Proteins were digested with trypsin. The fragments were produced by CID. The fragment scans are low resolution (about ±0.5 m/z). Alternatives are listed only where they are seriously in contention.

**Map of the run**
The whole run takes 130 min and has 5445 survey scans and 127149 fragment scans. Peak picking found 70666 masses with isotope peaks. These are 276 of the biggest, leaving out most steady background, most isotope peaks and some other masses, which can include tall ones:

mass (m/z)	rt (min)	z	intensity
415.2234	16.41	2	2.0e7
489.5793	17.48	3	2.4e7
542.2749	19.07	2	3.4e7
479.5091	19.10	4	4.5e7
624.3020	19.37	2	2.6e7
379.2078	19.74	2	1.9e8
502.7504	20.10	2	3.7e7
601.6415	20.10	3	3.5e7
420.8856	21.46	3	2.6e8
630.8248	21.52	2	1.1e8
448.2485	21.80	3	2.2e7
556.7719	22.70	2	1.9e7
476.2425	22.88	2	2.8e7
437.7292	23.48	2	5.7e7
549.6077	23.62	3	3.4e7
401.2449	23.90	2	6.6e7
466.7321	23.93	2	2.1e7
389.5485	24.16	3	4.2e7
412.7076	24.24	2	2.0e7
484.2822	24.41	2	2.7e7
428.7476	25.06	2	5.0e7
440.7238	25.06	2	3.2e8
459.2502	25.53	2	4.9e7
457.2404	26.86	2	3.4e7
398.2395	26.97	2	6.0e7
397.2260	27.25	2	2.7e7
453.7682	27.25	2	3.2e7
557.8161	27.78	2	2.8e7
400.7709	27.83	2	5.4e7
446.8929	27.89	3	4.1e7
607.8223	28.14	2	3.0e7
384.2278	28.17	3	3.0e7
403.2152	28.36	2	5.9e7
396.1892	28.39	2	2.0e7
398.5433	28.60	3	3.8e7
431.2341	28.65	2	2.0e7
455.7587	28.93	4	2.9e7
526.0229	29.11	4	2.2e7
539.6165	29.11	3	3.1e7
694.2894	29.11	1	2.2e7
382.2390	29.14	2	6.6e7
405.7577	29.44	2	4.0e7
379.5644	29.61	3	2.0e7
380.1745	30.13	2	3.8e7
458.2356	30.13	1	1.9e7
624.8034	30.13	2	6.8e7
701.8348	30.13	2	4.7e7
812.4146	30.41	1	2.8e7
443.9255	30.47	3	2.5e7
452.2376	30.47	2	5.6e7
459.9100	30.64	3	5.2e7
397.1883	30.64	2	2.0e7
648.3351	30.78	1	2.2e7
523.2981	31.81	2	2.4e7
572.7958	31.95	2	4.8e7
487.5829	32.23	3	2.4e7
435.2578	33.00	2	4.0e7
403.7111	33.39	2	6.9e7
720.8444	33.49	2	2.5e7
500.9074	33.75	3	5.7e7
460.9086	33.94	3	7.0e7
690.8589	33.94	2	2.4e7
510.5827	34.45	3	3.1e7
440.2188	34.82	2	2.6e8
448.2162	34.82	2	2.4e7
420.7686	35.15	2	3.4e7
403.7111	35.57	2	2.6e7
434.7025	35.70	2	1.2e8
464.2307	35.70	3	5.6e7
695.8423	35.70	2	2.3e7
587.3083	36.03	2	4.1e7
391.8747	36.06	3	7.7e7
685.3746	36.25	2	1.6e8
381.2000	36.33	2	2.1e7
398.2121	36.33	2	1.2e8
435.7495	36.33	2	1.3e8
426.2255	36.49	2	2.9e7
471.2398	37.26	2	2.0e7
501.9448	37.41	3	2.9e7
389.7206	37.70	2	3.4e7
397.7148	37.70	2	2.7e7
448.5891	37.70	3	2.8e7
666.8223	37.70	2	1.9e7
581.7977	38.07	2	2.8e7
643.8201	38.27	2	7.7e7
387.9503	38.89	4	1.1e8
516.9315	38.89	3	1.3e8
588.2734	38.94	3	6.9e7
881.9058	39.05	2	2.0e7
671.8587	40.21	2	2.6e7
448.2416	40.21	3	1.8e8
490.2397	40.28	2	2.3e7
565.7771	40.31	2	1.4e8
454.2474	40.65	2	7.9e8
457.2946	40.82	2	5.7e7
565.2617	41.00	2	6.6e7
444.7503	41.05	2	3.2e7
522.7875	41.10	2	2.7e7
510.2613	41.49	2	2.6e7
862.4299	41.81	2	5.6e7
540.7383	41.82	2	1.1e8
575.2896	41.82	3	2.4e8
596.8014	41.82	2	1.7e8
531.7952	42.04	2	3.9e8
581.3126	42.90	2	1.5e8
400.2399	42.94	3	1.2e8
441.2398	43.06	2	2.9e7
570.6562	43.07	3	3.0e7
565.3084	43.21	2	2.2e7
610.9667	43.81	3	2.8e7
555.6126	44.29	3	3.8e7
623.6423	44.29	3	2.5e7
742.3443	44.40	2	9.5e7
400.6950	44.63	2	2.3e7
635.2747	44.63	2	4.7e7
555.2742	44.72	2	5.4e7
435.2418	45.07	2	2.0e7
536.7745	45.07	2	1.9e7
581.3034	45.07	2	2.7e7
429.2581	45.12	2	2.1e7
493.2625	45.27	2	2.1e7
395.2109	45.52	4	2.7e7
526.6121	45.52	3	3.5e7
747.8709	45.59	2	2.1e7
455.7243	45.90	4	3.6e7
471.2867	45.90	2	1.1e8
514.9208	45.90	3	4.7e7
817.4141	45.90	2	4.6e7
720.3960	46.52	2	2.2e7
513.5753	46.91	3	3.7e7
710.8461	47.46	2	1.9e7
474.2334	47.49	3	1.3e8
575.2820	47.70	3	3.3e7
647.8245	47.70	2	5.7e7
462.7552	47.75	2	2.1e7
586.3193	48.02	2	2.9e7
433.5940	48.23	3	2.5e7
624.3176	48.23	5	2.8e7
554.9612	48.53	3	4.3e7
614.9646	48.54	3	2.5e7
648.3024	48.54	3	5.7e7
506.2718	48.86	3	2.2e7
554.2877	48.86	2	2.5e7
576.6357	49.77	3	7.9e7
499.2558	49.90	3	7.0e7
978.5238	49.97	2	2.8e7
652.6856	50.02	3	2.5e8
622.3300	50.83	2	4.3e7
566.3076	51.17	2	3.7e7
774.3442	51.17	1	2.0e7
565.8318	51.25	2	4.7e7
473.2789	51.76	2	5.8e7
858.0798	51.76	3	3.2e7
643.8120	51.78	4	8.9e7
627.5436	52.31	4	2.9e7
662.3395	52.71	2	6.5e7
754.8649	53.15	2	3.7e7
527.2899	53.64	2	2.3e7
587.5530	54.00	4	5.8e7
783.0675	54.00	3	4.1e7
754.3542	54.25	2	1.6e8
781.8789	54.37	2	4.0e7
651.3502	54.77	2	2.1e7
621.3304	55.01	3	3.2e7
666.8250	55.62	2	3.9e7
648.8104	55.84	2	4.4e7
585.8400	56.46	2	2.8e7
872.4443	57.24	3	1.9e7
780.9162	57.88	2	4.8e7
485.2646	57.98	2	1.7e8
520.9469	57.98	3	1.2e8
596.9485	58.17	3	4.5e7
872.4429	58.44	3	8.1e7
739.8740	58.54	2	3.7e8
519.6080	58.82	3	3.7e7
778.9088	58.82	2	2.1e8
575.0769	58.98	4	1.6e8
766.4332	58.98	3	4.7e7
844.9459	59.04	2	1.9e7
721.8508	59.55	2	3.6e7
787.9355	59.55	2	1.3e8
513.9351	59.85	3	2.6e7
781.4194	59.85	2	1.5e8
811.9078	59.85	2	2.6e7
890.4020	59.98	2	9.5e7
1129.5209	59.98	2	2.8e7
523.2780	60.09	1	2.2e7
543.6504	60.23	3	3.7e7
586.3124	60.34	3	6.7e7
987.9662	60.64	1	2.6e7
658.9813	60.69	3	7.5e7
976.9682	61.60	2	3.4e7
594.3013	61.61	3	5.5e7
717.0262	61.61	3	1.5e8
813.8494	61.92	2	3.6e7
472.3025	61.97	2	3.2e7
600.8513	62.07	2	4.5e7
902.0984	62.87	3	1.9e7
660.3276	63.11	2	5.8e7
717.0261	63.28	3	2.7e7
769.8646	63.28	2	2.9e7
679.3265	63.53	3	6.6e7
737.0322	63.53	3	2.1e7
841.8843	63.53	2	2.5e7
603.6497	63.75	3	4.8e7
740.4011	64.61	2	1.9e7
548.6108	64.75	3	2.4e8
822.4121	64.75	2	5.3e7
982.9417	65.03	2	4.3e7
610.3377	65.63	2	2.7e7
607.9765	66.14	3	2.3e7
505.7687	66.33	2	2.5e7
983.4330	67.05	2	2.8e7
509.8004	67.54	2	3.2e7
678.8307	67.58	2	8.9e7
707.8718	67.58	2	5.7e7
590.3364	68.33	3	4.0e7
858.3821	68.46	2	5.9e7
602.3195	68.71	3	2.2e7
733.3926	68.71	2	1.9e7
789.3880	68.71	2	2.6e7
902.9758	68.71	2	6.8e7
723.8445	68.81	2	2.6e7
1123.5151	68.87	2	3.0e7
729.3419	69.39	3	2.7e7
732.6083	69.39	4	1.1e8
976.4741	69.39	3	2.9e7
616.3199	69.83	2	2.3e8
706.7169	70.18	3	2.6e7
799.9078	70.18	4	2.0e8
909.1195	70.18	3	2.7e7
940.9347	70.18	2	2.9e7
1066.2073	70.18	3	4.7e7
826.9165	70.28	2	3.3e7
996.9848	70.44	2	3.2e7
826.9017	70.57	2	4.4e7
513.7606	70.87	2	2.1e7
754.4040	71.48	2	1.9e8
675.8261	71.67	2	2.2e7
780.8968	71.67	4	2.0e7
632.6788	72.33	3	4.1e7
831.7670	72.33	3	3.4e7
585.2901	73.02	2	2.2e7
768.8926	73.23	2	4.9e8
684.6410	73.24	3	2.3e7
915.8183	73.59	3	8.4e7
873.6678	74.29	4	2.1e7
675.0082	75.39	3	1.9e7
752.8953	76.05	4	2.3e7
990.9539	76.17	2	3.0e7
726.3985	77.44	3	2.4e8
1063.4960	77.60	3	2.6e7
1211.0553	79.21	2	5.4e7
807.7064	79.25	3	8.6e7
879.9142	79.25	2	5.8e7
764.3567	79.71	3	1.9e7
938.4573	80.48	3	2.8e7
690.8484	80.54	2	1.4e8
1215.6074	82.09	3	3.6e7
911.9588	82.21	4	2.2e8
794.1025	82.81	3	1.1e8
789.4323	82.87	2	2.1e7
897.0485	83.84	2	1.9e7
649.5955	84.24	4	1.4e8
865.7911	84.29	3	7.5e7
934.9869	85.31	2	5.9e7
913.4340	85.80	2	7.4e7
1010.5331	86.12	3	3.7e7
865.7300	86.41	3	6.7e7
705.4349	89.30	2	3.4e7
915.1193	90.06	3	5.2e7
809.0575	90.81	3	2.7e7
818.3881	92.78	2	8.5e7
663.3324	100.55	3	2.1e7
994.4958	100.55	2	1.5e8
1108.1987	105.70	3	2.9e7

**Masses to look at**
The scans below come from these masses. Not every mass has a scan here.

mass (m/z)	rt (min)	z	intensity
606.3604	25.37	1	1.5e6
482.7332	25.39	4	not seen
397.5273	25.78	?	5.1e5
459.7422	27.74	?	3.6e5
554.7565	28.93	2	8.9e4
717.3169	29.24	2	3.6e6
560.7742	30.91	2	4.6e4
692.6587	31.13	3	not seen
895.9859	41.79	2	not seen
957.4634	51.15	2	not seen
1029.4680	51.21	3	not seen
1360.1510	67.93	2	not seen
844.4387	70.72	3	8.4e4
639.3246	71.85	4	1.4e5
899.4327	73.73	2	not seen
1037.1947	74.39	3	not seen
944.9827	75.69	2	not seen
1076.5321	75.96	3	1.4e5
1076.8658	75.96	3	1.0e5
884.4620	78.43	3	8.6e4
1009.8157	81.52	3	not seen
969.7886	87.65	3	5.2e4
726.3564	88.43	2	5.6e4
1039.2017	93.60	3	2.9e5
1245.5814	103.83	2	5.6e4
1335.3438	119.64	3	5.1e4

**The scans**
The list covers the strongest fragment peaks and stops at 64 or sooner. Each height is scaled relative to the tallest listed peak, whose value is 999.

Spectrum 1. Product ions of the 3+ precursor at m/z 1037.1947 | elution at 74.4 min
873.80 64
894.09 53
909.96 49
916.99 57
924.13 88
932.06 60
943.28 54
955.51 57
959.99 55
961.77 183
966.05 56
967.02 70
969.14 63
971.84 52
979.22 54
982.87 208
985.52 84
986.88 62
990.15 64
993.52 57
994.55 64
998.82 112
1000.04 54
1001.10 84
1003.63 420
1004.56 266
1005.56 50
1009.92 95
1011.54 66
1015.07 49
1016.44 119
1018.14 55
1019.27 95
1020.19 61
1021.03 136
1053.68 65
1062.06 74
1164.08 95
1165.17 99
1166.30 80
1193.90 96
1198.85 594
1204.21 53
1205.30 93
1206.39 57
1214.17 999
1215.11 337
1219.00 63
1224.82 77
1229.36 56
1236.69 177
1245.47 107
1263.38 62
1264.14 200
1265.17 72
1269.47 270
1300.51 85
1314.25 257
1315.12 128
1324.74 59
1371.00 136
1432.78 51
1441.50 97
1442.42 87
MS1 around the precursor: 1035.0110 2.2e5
Labelled peaks: 1016.44: y(9); 1053.68: y(19)++; 1214.17: y(22)++ +PSH; 1314.25: y(24)++ +TV; 1371.00: y(25)++ +L; 961.77: y(27)+++ +AA; 990.15: b(19)++; 1236.69: a(12)
Candidates, best first:
#1 VQAALTVPSHPYGITLLNCDGHSMTLGWK (prob. 0.85)
#2 other (prob. 0.15)

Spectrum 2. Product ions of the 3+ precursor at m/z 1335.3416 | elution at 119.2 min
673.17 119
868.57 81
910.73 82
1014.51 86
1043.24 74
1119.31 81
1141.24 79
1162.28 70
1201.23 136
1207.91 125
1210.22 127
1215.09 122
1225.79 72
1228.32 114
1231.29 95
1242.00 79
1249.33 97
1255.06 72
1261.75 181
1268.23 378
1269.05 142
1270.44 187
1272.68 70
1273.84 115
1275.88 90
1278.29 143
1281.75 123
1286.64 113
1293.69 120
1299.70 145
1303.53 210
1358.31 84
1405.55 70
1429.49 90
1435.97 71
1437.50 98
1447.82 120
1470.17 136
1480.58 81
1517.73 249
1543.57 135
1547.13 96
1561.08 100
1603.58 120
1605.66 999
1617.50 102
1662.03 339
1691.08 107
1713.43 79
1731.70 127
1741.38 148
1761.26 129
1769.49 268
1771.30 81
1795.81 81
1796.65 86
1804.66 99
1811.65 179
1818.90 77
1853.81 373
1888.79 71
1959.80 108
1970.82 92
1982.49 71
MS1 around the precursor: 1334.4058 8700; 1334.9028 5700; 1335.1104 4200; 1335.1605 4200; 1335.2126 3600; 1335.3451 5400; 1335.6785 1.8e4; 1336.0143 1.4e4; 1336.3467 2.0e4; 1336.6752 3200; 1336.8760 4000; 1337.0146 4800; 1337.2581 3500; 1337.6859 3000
Labelled peaks: 1225.79: y(10); 1818.90: y(15); 1201.23: y(20)++; 1435.97: y(25)++; 1605.66: y(28)++ +PIE; 1662.03: y(29)++ +L; 1741.38: y(31)++ +SA; 1769.49: y(32)++ +G; 1853.81: y(34)++ +PA; 1547.13: b(31)++; 1272.68: b(15)-H2O; 1268.23: b(26)-H2O++ or y(35)+++
Candidates, best first:
#1 GSGPPAGSALPIEGVILSLQDLIGYFEPPSEELQHEEK (prob. 0.90)

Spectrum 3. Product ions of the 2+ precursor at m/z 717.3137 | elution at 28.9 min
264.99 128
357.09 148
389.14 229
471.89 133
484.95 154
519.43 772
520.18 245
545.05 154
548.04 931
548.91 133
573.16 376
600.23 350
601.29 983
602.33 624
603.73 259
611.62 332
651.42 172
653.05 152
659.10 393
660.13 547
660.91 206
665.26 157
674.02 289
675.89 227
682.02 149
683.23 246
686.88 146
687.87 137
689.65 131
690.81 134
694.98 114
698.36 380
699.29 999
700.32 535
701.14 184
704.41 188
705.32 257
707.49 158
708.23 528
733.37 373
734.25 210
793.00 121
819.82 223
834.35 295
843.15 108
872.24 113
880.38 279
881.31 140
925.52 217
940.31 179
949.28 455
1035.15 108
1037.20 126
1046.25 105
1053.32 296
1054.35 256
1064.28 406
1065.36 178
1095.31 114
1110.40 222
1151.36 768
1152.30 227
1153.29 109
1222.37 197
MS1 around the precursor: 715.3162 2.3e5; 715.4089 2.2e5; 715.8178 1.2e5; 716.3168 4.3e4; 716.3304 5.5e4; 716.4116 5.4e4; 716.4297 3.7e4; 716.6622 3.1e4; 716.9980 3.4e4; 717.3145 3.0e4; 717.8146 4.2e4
Labelled peaks: 389.14: y(3) +LEK; 573.16: y(5) +PS; 733.37: y(6) +C[Carbamidomethyl]; 834.35: y(7) +T; 949.28: y(8) +D; 1064.28: y(9) +N[Deamidated]; 1151.36: y(10) +S; 1222.37: y(11) +A; 611.62: y(11)++; 660.13: y(12)++ +P; 484.95: b(5); 600.23: b(6) +D; 264.99: b(3)-H2O; 683.23: b(7)-H2O; 843.15: b(8)-H2O; 940.31: b(9)-H2O; 708.23: parent-H2O++; 734.25: y(6) isotope; 1065.36: y(9) isotope; 1152.30: y(10) isotope
Candidates, best first:
#1 NPASN[Deamidated]DTC[Carbamidomethyl]PSLEK (prob. 0.99)

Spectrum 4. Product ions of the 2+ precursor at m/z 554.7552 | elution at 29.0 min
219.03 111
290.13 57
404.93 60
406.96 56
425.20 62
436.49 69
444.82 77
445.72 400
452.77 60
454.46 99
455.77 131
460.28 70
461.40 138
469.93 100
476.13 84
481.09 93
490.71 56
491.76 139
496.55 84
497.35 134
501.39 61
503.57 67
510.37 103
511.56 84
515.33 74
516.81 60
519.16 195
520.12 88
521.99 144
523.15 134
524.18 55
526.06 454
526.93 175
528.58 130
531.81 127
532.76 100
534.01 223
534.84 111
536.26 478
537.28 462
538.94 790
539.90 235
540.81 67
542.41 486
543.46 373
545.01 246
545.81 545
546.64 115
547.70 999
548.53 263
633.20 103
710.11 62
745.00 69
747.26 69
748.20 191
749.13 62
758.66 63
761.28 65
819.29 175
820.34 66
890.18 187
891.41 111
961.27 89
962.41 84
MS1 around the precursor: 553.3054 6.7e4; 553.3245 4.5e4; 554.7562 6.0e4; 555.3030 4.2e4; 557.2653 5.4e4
Labelled peaks: 633.20: y(5); 748.20: y(6) +D; 819.29: y(7) +A; 890.18: y(8) +A; 445.72: y(8)++; 961.27: y(9) +A; 481.09: y(9)++; 219.03: b(2) +FA; 290.13: b(3) +A; 476.13: b(5) +AD; 710.11: b(7) +SF; 545.01: b(6)-H2O; 545.81: parent-H2O++; 749.13: y(6) isotope; 820.34: y(7) isotope
Candidates, best first:
#1 FAAADSFDHK (prob. 0.99)

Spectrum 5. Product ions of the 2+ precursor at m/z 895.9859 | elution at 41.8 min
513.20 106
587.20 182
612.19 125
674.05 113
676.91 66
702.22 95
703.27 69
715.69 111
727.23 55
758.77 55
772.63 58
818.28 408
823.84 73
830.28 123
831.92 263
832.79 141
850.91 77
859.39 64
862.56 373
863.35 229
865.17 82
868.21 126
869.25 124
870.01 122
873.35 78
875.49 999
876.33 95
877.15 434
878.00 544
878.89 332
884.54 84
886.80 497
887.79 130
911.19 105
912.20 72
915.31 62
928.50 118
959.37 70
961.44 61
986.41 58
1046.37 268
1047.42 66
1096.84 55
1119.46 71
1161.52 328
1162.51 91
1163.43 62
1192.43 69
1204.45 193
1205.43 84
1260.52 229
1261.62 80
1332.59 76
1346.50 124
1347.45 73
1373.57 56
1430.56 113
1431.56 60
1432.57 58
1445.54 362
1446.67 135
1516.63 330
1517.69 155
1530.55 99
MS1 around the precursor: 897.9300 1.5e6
Labelled peaks: 587.20: y(6); 702.22: y(7) +D; 830.28: y(8) +K; 959.37: y(9) +E; 1046.37: y(10) +S; 1161.52: y(11) +D; 1260.52: y(12) +V; 1373.57: y(13) +L; 1430.56: y(14) +G; 715.69: y(14)++; 818.28: y(16)++ +GF; 961.44: b(10); 1204.45: b(12) +KD; 1346.50: b(14) +AA; 1445.54: b(15) +V; 1516.63: b(16) +A; 758.77: b(16)++; 513.20: b(6)-H2O; 612.19: b(7)-H2O; 727.23: b(8)-H2O; 886.80: parent-H2O++; 1047.42: y(10) isotope; 1162.51: y(11) isotope; 1205.43: b(12) isotope; 1261.62: y(12) isotope; 1347.45: b(14) isotope; 1431.56: y(14) isotope; 1446.67: b(15) isotope; 1517.69: b(16) isotope
Candidates, best first:
#1 GVGFGLVDSEKDAAVAKK (prob. 0.99)

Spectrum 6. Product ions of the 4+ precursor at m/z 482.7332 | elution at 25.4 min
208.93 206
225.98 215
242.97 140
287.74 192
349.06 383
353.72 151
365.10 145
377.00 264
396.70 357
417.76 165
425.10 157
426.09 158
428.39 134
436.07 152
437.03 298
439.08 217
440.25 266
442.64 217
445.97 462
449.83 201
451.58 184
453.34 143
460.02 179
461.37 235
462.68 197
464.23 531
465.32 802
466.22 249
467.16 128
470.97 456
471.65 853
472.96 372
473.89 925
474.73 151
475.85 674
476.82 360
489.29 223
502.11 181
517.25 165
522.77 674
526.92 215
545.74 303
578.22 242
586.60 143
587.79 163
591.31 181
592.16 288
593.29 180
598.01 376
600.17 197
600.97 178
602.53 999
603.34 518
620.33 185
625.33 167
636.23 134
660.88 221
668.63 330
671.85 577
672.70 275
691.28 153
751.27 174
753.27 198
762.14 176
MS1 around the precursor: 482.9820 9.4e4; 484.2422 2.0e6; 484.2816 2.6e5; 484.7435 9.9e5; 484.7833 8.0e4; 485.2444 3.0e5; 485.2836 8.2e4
Labelled peaks: 349.06: y(3) +SSR; 464.23: y(4) +D; 592.16: y(5) +Q; 473.89: y(8)++ +AFH; 522.77: y(9)++ +P; 660.88: y(11)++ +FE; 208.93: b(2) +HA; 442.64: b(8)++; 526.92: b(10)++ +PA; 600.17: b(11)++ +F; 668.63: b(12)++ +H
Candidates, best first:
#1 HASKPSFEPAFHQDSSR (prob. 0.99)

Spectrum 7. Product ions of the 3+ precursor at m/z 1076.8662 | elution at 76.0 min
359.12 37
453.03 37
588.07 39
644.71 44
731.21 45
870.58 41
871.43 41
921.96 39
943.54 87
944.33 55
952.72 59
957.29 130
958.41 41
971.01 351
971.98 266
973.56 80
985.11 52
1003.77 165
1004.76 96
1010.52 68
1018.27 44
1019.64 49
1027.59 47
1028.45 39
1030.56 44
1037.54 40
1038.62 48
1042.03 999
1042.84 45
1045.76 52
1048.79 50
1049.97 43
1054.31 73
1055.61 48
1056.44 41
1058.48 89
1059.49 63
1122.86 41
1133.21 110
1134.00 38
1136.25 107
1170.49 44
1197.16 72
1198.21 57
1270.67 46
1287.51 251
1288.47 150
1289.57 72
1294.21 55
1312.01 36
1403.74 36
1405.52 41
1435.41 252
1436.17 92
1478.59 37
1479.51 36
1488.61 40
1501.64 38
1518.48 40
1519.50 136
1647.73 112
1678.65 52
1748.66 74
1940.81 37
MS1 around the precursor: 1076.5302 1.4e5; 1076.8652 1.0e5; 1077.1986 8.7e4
Labelled peaks: 359.12: y(3) +SPR; 731.21: y(6) +C[Carbamidomethyl]LV; 957.29: y(8) +PE; 1170.49: y(10) +VN; 1940.81: y(17); 971.01: y(17)++; 1027.59: y(18)++ +I; 588.07: b(10)++; 1287.51: b(11) +I; 1136.25: b(20)++; 1435.41: b(25)++; 1270.67: b(11)-NH3; 958.41: y(8) isotope; 1288.47: b(11) isotope
Candidates, best first:
#1 MQHLNPDPQLIPDQITTDVNPEC[Carbamidomethyl]LVSPR as its M+1 isotope (prob. 0.90)

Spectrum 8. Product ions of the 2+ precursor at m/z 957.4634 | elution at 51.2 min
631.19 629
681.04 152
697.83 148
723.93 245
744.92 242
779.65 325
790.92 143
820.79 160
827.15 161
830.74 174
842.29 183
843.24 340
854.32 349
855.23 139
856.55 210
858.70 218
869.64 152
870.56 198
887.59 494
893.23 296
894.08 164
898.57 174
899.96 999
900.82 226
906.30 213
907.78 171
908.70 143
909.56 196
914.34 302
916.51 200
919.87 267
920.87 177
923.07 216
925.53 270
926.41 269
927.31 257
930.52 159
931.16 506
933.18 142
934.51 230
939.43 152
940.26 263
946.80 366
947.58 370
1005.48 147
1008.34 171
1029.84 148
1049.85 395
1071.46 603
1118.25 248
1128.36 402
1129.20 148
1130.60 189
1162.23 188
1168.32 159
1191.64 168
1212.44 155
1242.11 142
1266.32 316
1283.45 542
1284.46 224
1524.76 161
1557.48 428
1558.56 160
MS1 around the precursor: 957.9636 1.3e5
Labelled peaks: 631.19: y(5); 906.30: y(7) +C[Carbamidomethyl]D; 1005.48: y(8) +V; 1118.25: y(9) +L; 1557.48: y(13); 779.65: y(13)++; 843.24: y(14)++ +K; 899.96: y(15)++ +L; 1008.34: b(9); 1168.32: b(10) +C[Carbamidomethyl]; 1283.45: b(11) +D; 1284.46: b(11) isotope; 1558.56: y(13) isotope
Candidates, best first:
#1 DLKPENVLVC[Carbamidomethyl]DPAC[Carbamidomethyl]QR (prob. 0.99)

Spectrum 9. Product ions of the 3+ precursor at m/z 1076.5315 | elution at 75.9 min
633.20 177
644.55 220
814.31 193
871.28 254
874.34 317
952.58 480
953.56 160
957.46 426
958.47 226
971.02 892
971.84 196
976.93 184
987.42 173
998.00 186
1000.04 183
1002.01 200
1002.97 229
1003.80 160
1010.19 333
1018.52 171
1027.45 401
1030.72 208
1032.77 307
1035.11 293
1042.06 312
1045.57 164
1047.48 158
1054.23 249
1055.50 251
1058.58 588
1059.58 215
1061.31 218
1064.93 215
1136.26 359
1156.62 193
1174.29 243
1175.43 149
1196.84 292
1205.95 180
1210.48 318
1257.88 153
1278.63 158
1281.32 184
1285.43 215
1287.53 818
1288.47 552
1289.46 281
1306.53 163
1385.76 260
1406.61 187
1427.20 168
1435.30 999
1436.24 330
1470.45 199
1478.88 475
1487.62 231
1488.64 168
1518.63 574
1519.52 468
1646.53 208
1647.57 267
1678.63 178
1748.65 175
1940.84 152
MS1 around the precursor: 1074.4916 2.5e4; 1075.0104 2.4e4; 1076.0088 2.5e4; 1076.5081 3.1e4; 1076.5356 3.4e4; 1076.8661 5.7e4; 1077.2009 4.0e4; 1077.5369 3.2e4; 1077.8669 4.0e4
Labelled peaks: 957.46: y(8); 1285.43: y(11) +DVN; 1487.62: y(13) +TT; 1940.84: y(17); 971.02: y(17)++; 1027.45: y(18)++ +I; 1196.84: y(21)++ +PQL; 1061.31: b(9); 1287.53: b(11) +LI; 644.55: b(11)++; 814.31: b(14)++ +PDQ; 871.28: b(15)++ +I; 1136.26: b(20)++; 1385.76: b(24)++; 1435.30: b(25)++ +V; 1478.88: b(26)++ +S; 1156.62: b(10)-H2O; 958.47: y(8) isotope; 1288.47: b(11) isotope; 1488.64: y(13) isotope
Candidates, best first:
#1 MQHLNPDPQLIPDQITTDVNPEC[Carbamidomethyl]LVSPR (prob. 0.90)

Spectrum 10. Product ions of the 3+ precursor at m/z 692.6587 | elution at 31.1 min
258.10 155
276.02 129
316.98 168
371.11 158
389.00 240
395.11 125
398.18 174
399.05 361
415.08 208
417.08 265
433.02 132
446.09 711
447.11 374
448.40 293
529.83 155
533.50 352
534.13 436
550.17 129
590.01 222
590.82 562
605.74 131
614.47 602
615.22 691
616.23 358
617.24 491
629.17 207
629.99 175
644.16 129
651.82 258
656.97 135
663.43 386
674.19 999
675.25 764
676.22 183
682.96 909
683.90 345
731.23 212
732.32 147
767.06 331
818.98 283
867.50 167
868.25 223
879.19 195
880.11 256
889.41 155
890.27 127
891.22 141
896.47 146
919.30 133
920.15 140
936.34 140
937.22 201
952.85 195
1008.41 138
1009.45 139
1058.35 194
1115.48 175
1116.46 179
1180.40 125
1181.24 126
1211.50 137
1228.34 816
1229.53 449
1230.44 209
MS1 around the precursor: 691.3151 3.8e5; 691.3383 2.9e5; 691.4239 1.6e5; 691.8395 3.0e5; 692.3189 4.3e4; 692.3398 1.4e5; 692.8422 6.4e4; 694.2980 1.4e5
Labelled peaks: nothing assigned
Candidates, best first: unassigned

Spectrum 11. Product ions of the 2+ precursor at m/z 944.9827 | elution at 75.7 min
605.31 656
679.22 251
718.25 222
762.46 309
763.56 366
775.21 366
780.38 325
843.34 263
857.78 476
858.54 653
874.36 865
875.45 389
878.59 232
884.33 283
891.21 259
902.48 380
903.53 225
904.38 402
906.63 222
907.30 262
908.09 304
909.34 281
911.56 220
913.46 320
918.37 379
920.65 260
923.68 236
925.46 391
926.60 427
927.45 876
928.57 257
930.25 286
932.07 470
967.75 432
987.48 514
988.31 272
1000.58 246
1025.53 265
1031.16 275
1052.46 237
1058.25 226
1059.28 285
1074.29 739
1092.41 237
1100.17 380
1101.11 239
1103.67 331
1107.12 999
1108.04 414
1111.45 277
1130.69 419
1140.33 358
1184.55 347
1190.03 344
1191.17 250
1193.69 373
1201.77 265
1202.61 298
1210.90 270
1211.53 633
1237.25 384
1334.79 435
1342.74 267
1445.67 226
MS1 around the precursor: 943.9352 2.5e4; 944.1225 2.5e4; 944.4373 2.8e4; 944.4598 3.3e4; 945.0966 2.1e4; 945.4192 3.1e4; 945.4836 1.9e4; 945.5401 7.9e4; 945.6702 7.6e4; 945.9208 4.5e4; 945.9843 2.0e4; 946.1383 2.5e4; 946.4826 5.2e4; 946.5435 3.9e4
Labelled peaks: 775.21: y(7); 874.36: y(8) +V; 987.48: y(9) +I; 1201.77: y(11) +TI; 909.34: y(16)++; 902.48: b(8); 1445.67: b(13); 884.33: b(8)-H2O; 875.45: y(8) isotope; 903.53: b(8) isotope; 988.31: y(9) isotope
Candidates, best first:
#1 AEINEMTIIVEDSPLSK (prob. 0.90)

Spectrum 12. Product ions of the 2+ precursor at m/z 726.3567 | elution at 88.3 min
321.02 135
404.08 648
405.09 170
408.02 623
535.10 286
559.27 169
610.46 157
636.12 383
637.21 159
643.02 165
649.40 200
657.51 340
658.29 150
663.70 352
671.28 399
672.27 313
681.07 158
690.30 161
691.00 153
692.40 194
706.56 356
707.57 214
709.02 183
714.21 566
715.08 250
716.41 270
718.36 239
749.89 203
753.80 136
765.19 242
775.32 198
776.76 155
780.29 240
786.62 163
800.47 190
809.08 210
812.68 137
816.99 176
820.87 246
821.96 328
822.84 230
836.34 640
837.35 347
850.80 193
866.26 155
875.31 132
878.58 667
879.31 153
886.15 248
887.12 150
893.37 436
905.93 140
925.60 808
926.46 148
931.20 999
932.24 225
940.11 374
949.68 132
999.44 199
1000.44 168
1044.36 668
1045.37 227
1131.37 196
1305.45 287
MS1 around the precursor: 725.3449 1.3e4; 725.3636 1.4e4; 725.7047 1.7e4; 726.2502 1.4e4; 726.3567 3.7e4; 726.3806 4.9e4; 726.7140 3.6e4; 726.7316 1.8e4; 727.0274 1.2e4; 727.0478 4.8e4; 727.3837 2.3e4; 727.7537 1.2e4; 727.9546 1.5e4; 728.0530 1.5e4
Labelled peaks: 321.02: y(3) +ACK; 408.02: y(4) +S; 780.29: y(7) +QMI; 893.37: y(8) +L; 931.20: b(9); 1044.36: b(10) +I; 1131.37: b(11) +S; 1305.45: b(13) +AC; 875.31: y(8)-H2O; 932.24: b(9) isotope; 1045.37: b(10) isotope
Candidates, best first:
#1 GAAEMVLQMISACK (prob. 0.98)

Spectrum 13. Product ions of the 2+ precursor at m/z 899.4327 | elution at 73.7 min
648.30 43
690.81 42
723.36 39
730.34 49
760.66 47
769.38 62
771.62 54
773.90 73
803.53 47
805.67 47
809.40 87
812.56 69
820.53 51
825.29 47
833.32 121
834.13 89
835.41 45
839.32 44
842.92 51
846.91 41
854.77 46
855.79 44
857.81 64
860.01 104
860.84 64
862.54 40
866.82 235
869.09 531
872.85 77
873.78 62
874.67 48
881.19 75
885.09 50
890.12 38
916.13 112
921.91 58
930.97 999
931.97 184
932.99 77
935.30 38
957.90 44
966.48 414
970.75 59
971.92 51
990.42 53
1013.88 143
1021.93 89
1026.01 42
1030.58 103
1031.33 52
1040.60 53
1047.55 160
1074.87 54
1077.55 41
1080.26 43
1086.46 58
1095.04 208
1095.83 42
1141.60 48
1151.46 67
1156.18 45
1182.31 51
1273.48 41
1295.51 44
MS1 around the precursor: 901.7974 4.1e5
Labelled peaks: nothing assigned
Candidates, best first: unknown

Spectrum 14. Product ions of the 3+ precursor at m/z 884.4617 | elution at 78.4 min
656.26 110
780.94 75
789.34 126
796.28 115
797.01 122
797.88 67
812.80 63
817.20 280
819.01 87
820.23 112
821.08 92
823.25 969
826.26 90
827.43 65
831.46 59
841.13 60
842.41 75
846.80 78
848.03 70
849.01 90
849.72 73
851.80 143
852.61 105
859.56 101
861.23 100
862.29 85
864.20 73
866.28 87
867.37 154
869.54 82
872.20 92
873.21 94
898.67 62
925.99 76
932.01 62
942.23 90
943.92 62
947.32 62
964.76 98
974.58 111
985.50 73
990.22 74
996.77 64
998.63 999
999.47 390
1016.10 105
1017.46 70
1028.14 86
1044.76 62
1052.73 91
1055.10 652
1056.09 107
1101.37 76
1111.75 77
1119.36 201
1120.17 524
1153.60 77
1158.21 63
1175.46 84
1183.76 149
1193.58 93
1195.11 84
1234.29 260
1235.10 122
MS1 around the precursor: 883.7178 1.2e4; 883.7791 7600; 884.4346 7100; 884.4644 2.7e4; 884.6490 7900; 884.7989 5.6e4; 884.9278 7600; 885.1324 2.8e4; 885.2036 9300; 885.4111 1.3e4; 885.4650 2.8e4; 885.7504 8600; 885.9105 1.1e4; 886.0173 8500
Labelled peaks: 859.56: y(8); 1101.37: y(10) +KN; 998.63: y(20)++; 1055.10: y(21)++ +L; 1183.76: y(23)++ +QE; 1234.29: y(24)++ +T; 823.25: y(24)+++; 842.41: y(8)-NH3; 1193.58: b(12)-NH3
Candidates, best first:
#1 AITQELPSLLGSIGLGKNPGAPN[Deamidated]C[Carbamidomethyl]DK (prob. 0.50)
#2 AITQELPSLLGSIGLGKN[Deamidated]PGAPNC[Carbamidomethyl]DK (prob. 0.20)
#3 other (prob. 0.30)

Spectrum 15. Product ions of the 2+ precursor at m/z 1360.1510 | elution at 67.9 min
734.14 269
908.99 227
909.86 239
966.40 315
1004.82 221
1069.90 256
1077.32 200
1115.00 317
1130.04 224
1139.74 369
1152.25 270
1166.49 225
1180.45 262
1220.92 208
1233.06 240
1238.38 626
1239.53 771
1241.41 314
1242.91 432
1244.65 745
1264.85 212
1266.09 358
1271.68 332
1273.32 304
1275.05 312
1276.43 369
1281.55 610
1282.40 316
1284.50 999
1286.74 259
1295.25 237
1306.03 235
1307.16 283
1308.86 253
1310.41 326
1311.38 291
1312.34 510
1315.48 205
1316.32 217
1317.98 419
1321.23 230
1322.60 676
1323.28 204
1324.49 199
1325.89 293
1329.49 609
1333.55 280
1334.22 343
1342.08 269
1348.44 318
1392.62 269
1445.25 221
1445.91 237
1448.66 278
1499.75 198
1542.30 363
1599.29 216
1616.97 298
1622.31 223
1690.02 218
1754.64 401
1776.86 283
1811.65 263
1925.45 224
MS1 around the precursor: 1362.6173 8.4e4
Labelled peaks: 1281.55: y(12); 1152.25: y(21)++; 966.40: b(9); 1310.41: b(12) +QCI; 1392.62: y(13)-NH3; 1077.32: b(10)-NH3; 1180.45: y(11) or b(11)-NH3; 1282.40: y(12) isotope; 1311.38: b(12) isotope
Candidates, best first:
#1 MTPSGYTLDQCIQTGVDNPGHPFIK (prob. 0.75)
#2 other (prob. 0.25)

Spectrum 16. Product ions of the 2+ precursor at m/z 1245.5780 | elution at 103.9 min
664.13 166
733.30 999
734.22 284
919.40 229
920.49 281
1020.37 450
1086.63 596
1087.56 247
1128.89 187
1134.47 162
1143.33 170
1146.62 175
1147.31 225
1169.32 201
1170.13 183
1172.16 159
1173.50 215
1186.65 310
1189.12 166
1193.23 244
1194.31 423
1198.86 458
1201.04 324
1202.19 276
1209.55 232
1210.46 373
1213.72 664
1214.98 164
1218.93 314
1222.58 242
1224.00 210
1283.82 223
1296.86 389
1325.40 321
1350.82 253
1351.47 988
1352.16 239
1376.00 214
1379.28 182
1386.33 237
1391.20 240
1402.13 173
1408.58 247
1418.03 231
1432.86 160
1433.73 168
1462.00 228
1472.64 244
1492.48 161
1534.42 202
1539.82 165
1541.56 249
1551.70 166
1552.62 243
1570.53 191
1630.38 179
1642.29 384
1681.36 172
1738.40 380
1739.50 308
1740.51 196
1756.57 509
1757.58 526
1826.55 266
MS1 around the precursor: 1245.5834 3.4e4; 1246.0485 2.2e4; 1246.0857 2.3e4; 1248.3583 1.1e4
Labelled peaks: nothing assigned
Candidates, best first: none found

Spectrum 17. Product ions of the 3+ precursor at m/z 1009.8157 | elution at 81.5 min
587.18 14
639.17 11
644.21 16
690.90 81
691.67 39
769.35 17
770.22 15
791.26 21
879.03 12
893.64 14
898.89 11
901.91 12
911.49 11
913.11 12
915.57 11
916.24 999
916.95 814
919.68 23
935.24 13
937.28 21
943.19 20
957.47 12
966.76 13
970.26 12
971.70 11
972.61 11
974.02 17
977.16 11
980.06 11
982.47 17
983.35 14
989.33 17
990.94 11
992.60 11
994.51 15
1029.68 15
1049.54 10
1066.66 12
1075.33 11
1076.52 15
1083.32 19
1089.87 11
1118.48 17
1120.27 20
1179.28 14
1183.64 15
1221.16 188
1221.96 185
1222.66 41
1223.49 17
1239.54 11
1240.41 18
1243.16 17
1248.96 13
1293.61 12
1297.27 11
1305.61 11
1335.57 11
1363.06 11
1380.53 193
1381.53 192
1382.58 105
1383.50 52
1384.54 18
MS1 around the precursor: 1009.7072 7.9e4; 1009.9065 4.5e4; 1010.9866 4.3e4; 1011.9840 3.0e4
Labelled peaks: 937.28: b(17)-H2O++
Candidates, best first:
#1 LDGQQEPQPFVTSDVYSSDAAFGGILER as its M+1 isotope (prob. 0.45)
#2 other (prob. 0.55)

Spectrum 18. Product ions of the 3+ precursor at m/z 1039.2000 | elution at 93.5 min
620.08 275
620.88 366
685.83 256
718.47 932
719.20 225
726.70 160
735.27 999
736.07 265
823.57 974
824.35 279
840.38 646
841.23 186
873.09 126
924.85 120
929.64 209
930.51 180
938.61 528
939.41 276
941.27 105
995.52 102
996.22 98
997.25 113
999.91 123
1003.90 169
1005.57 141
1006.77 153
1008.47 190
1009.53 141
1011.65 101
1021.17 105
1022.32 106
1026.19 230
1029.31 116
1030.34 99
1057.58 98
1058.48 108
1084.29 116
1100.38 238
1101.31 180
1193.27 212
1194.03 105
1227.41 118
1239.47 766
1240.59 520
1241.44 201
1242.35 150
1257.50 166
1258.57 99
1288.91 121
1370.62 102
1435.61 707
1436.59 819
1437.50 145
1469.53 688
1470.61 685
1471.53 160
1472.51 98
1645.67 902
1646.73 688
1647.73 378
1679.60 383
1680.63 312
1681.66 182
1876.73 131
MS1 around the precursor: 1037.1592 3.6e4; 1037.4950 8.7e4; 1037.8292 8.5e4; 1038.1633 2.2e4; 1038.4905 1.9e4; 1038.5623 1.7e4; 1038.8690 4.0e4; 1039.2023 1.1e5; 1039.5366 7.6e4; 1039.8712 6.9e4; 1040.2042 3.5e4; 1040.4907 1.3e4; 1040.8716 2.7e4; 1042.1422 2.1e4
Labelled peaks: 1029.31: y(9); 1239.47: y(11) +PL; 1435.61: y(13) +PV; 718.47: y(13)++; 1645.67: y(15) +PI; 823.57: y(15)++; 873.09: y(16)++ +V; 1008.47: y(19)++ +GVN; 1057.58: y(20)++ +V; 1257.50: y(24)++; 1100.38: b(10); 1370.62: b(13) +GVN; 685.83: b(13)++; 1469.53: b(14) +V; 735.27: b(14)++; 1679.60: b(16) +PI; 840.38: b(16)++; 938.61: b(18)++ +PV; 726.70: b(14)-NH3++ or b(14)-H2O++; 1101.31: b(10) isotope; 1240.59: y(11) isotope; 1646.73: y(15) isotope; 1680.63: b(16) isotope
Candidates, best first:
#1 YAHMVDVGQVGVNVPIPVPLPMFSFTGSR as its M+1 isotope (prob. 0.85)
#2 other (prob. 0.15)

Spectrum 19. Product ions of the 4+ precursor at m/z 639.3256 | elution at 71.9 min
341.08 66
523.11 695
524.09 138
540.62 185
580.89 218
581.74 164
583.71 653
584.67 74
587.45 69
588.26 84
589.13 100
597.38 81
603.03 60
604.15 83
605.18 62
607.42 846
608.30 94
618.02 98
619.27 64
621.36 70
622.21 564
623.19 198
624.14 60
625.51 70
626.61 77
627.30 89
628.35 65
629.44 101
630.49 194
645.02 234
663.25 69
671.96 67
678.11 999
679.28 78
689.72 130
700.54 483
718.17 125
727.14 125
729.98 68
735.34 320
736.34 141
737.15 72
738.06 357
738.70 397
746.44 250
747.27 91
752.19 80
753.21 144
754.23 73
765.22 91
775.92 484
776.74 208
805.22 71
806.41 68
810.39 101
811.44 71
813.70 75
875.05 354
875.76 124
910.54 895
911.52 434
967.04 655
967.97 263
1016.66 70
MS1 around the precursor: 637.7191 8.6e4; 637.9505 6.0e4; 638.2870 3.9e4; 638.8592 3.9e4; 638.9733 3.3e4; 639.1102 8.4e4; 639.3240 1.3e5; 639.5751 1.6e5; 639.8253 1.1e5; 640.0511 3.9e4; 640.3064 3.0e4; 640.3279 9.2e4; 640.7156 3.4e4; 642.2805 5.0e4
Labelled peaks: 523.11: y(4); 622.21: y(5) +V; 735.34: y(6) +L; 775.92: y(20)+++; 689.72: b(12)++; 746.44: b(13)++ +I; 540.62: b(14)+++ +Q; 875.05: b(15)++ +E; 583.71: b(15)+++; 910.54: b(16)++ +A; 607.42: b(16)+++; 967.04: b(17)++ +L; 1016.66: b(18)++ +V; 678.11: b(18)+++; 727.14: b(19)+++ +F; 604.15: y(5)-H2O; 645.02: b(17)+++ or y(11)++; 810.39: b(14)++ or b(7)-H2O; 524.09: y(4) isotope; 623.19: y(5) isotope; 736.34: y(6) isotope
Candidates, best first:
#1 N[Deamidated]NIDKLEGDHQLIQEALVFDNK (prob. 0.40)
#2 NN[Deamidated]IDKLEGDHQLIQEALVFDNK (prob. 0.40)
#3 NNIDKLEGDHQ[Deamidated]LIQEALVFDNK (prob. 0.15)

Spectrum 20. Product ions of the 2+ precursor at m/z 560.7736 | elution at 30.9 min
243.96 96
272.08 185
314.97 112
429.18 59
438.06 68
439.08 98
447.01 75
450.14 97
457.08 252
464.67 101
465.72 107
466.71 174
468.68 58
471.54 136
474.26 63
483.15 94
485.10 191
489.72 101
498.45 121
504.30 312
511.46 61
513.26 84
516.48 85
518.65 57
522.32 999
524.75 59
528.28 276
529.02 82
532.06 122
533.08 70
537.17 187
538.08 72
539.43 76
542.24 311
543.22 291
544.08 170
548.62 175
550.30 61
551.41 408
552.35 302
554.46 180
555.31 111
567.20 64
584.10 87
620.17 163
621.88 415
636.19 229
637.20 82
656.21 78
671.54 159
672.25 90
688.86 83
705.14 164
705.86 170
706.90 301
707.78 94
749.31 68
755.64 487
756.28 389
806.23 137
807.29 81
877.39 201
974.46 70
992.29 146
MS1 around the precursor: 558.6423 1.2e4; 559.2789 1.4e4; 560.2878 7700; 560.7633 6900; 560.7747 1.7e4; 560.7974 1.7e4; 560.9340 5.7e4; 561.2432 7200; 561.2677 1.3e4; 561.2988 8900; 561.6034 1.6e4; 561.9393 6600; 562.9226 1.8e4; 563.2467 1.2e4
Labelled peaks: 450.14: y(4); 537.17: y(5) +S; 636.19: y(6) +V; 749.31: y(7) +I; 806.23: y(8) +G; 877.39: y(9) +A; 243.96: b(2) +NE; 314.97: b(3) +A; 485.10: b(5) +GI; 584.10: b(6) +V; 567.20: b(6)-NH3; 756.28: b(8)-H2O; 551.41: parent-H2O++; 538.08: y(5) isotope; 637.20: y(6) isotope; 807.29: y(8) isotope
Candidates, best first:
#1 NEAGIVSCTAR (prob. 0.99)

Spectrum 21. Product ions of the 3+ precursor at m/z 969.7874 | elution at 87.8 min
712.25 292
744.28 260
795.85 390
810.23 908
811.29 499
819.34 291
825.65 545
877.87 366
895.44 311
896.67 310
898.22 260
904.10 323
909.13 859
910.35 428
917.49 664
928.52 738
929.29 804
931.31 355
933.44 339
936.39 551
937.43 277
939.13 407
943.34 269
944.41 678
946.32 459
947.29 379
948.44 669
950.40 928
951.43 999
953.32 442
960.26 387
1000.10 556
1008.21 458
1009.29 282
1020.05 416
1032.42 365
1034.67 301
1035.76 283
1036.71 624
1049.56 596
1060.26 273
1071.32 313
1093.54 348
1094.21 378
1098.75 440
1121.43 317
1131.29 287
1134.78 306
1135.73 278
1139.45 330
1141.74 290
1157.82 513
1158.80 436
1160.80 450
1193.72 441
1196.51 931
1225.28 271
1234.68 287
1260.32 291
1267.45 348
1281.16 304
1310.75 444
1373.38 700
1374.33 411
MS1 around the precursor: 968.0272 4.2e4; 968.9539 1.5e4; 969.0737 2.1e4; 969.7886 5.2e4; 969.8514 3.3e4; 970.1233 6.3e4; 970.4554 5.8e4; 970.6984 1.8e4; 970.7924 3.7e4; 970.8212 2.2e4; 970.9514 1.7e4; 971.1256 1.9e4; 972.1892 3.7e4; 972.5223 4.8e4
Labelled peaks: 810.23: y(6); 909.13: y(7) +V; 1008.21: y(8) +V; 744.28: y(12)++; 712.25: b(6); 950.40: b(16)++; 1000.10: b(17)++ +V; 1131.29: b(19)++ +VY; 1049.56: b(18)++ or y(17)++; 811.29: y(6) isotope; 1009.29: y(8) isotope
Candidates, best first:
#1 QLIIEDPYYGNDSDFEVVYQQCLR (prob. 0.85)
#2 other (prob. 0.15)

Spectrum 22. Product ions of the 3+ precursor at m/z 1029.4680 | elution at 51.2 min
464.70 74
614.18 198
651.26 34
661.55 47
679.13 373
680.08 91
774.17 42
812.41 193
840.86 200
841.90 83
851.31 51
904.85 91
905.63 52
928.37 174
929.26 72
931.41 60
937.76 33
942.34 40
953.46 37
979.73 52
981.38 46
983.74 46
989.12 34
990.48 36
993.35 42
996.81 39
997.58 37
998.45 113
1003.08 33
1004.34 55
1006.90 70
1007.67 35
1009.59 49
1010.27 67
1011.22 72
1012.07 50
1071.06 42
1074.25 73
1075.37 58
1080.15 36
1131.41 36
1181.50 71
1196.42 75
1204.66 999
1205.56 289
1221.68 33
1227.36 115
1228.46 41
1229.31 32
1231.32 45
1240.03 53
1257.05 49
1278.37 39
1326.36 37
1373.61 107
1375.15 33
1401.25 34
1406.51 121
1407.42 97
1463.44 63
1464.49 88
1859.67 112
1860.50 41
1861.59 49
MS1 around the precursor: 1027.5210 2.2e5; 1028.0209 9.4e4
Labelled peaks: 614.18: y(6); 1227.36: y(13); 812.41: y(17)++; 840.86: y(18)++ +G; 904.85: y(19)++ +Q; 1204.66: y(25)++; 1240.03: y(26)++ +A; 1373.61: y(29)++ +PP[Oxidation]G; 679.13: b(8); 1074.25: b(12); 1131.41: b(13) +G; 1278.37: b(14) +F; 1406.51: b(15) +Q; 1463.44: b(16) +G; 1859.67: b(20); 774.17: b(9)-H2O; 928.37: y(10) or b(11)-H2O; 680.08: b(8) isotope; 1075.37: b(12) isotope; 1228.46: y(13) isotope; 1407.42: b(15) isotope; 1860.50: b(20) isotope
Candidates, best first:
#1 GLP[Oxidation]GPP[Oxidation]GAP[Oxidation]GPQGFQGP[Oxidation]PGEP[Oxidation]GEP[Oxidation]GGSGPMGPR (prob. 0.15)
#2 GLP[Oxidation]GP[Oxidation]PGAP[Oxidation]GPQGFQGPP[Oxidation]GEP[Oxidation]GEP[Oxidation]GGSGPMGPR (prob. 0.15)
#3 other (prob. 0.70)

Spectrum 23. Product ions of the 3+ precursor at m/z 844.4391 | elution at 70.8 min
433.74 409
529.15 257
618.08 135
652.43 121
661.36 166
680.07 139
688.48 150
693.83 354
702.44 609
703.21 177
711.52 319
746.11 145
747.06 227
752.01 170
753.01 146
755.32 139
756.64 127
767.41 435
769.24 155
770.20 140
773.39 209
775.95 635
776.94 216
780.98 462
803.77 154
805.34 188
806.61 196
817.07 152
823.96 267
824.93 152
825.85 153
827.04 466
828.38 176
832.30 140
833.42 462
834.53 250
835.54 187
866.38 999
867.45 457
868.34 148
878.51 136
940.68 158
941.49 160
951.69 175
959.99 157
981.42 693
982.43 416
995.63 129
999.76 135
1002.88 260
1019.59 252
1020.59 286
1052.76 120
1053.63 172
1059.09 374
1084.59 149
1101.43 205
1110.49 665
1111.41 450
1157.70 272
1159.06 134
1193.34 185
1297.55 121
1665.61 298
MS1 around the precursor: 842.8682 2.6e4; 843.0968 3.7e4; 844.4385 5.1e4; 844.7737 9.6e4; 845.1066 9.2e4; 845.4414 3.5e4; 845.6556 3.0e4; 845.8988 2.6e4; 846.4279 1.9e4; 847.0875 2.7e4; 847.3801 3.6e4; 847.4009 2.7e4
Labelled peaks: 769.24: y(7); 866.38: y(8) +P; 433.74: y(8)++; 981.42: y(9) +D; 1110.49: y(10) +E; 773.39: y(14)++; 878.51: y(16)++ +PN; 959.99: y(17)++ +Y; 1052.76: y(19)++ +AN; 618.08: b(11)++; 711.52: b(13)++ +SV; 775.95: b(14)++ +E; 1665.61: b(15) +D; 833.42: b(15)++; 1101.43: b(20)++; 1157.70: b(21)++ +L; 702.44: b(13)-H2O++; 867.45: y(8) isotope; 982.43: y(9) isotope; 1111.41: y(10) isotope
Candidates, best first:
#1 KDALANYPNFTSVEDPPEIVLAK (prob. 0.99)

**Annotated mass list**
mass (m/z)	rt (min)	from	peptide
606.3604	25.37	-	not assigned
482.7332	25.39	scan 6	HASKPSFEPAFHQDSSR
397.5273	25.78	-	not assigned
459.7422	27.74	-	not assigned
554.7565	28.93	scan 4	FAAADSFDHK
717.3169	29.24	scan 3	NPASN[Deamidated]DTC[Carbamidomethyl]PSLEK
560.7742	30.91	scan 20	NEAGIVSCTAR
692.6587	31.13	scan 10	not assigned
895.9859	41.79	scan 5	GVGFGLVDSEKDAAVAKK
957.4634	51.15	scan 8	DLKPENVLVC[Carbamidomethyl]DPAC[Carbamidomethyl]QR
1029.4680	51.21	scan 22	GLP[Oxidation]GPP[Oxidation]GAP[Oxidation]GPQGFQGP[Oxidation]PGEP[Oxidation]GEP[Oxidation]GGSGPMGPR (only a guess)
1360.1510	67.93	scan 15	MTPSGYTLDQCIQTGVDNPGHPFIK (uncertain)
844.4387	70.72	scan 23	KDALANYPNFTSVEDPPEIVLAK
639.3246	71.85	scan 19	N[Deamidated]NIDKLEGDHQLIQEALVFDNK (site uncertain)
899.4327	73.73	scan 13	not assigned
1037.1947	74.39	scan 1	VQAALTVPSHPYGITLLNCDGHSMTLGWK
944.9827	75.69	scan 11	AEINEMTIIVEDSPLSK
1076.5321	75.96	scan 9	MQHLNPDPQLIPDQITTDVNPEC[Carbamidomethyl]LVSPR
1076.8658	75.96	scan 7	MQHLNPDPQLIPDQITTDVNPEC[Carbamidomethyl]LVSPR as its M+1 isotope
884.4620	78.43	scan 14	AITQELPSLLGSIGLGKNPGAPN[Deamidated]C[Carbamidomethyl]DK (uncertain)
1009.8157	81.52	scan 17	LDGQQEPQPFVTSDVYSSDAAFGGILER as its M+1 isotope (only a guess)
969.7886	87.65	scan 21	QLIIEDPYYGNDSDFEVVYQQCLR
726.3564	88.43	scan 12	GAAEMVLQMISACK
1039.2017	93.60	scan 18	YAHMVDVGQVGVNVPIPVPLPMFSFTGSR as its M+1 isotope
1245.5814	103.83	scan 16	not assigned
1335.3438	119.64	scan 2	GSGPPAGSALPIEGVILSLQDLIGYFEPPSEELQHEEK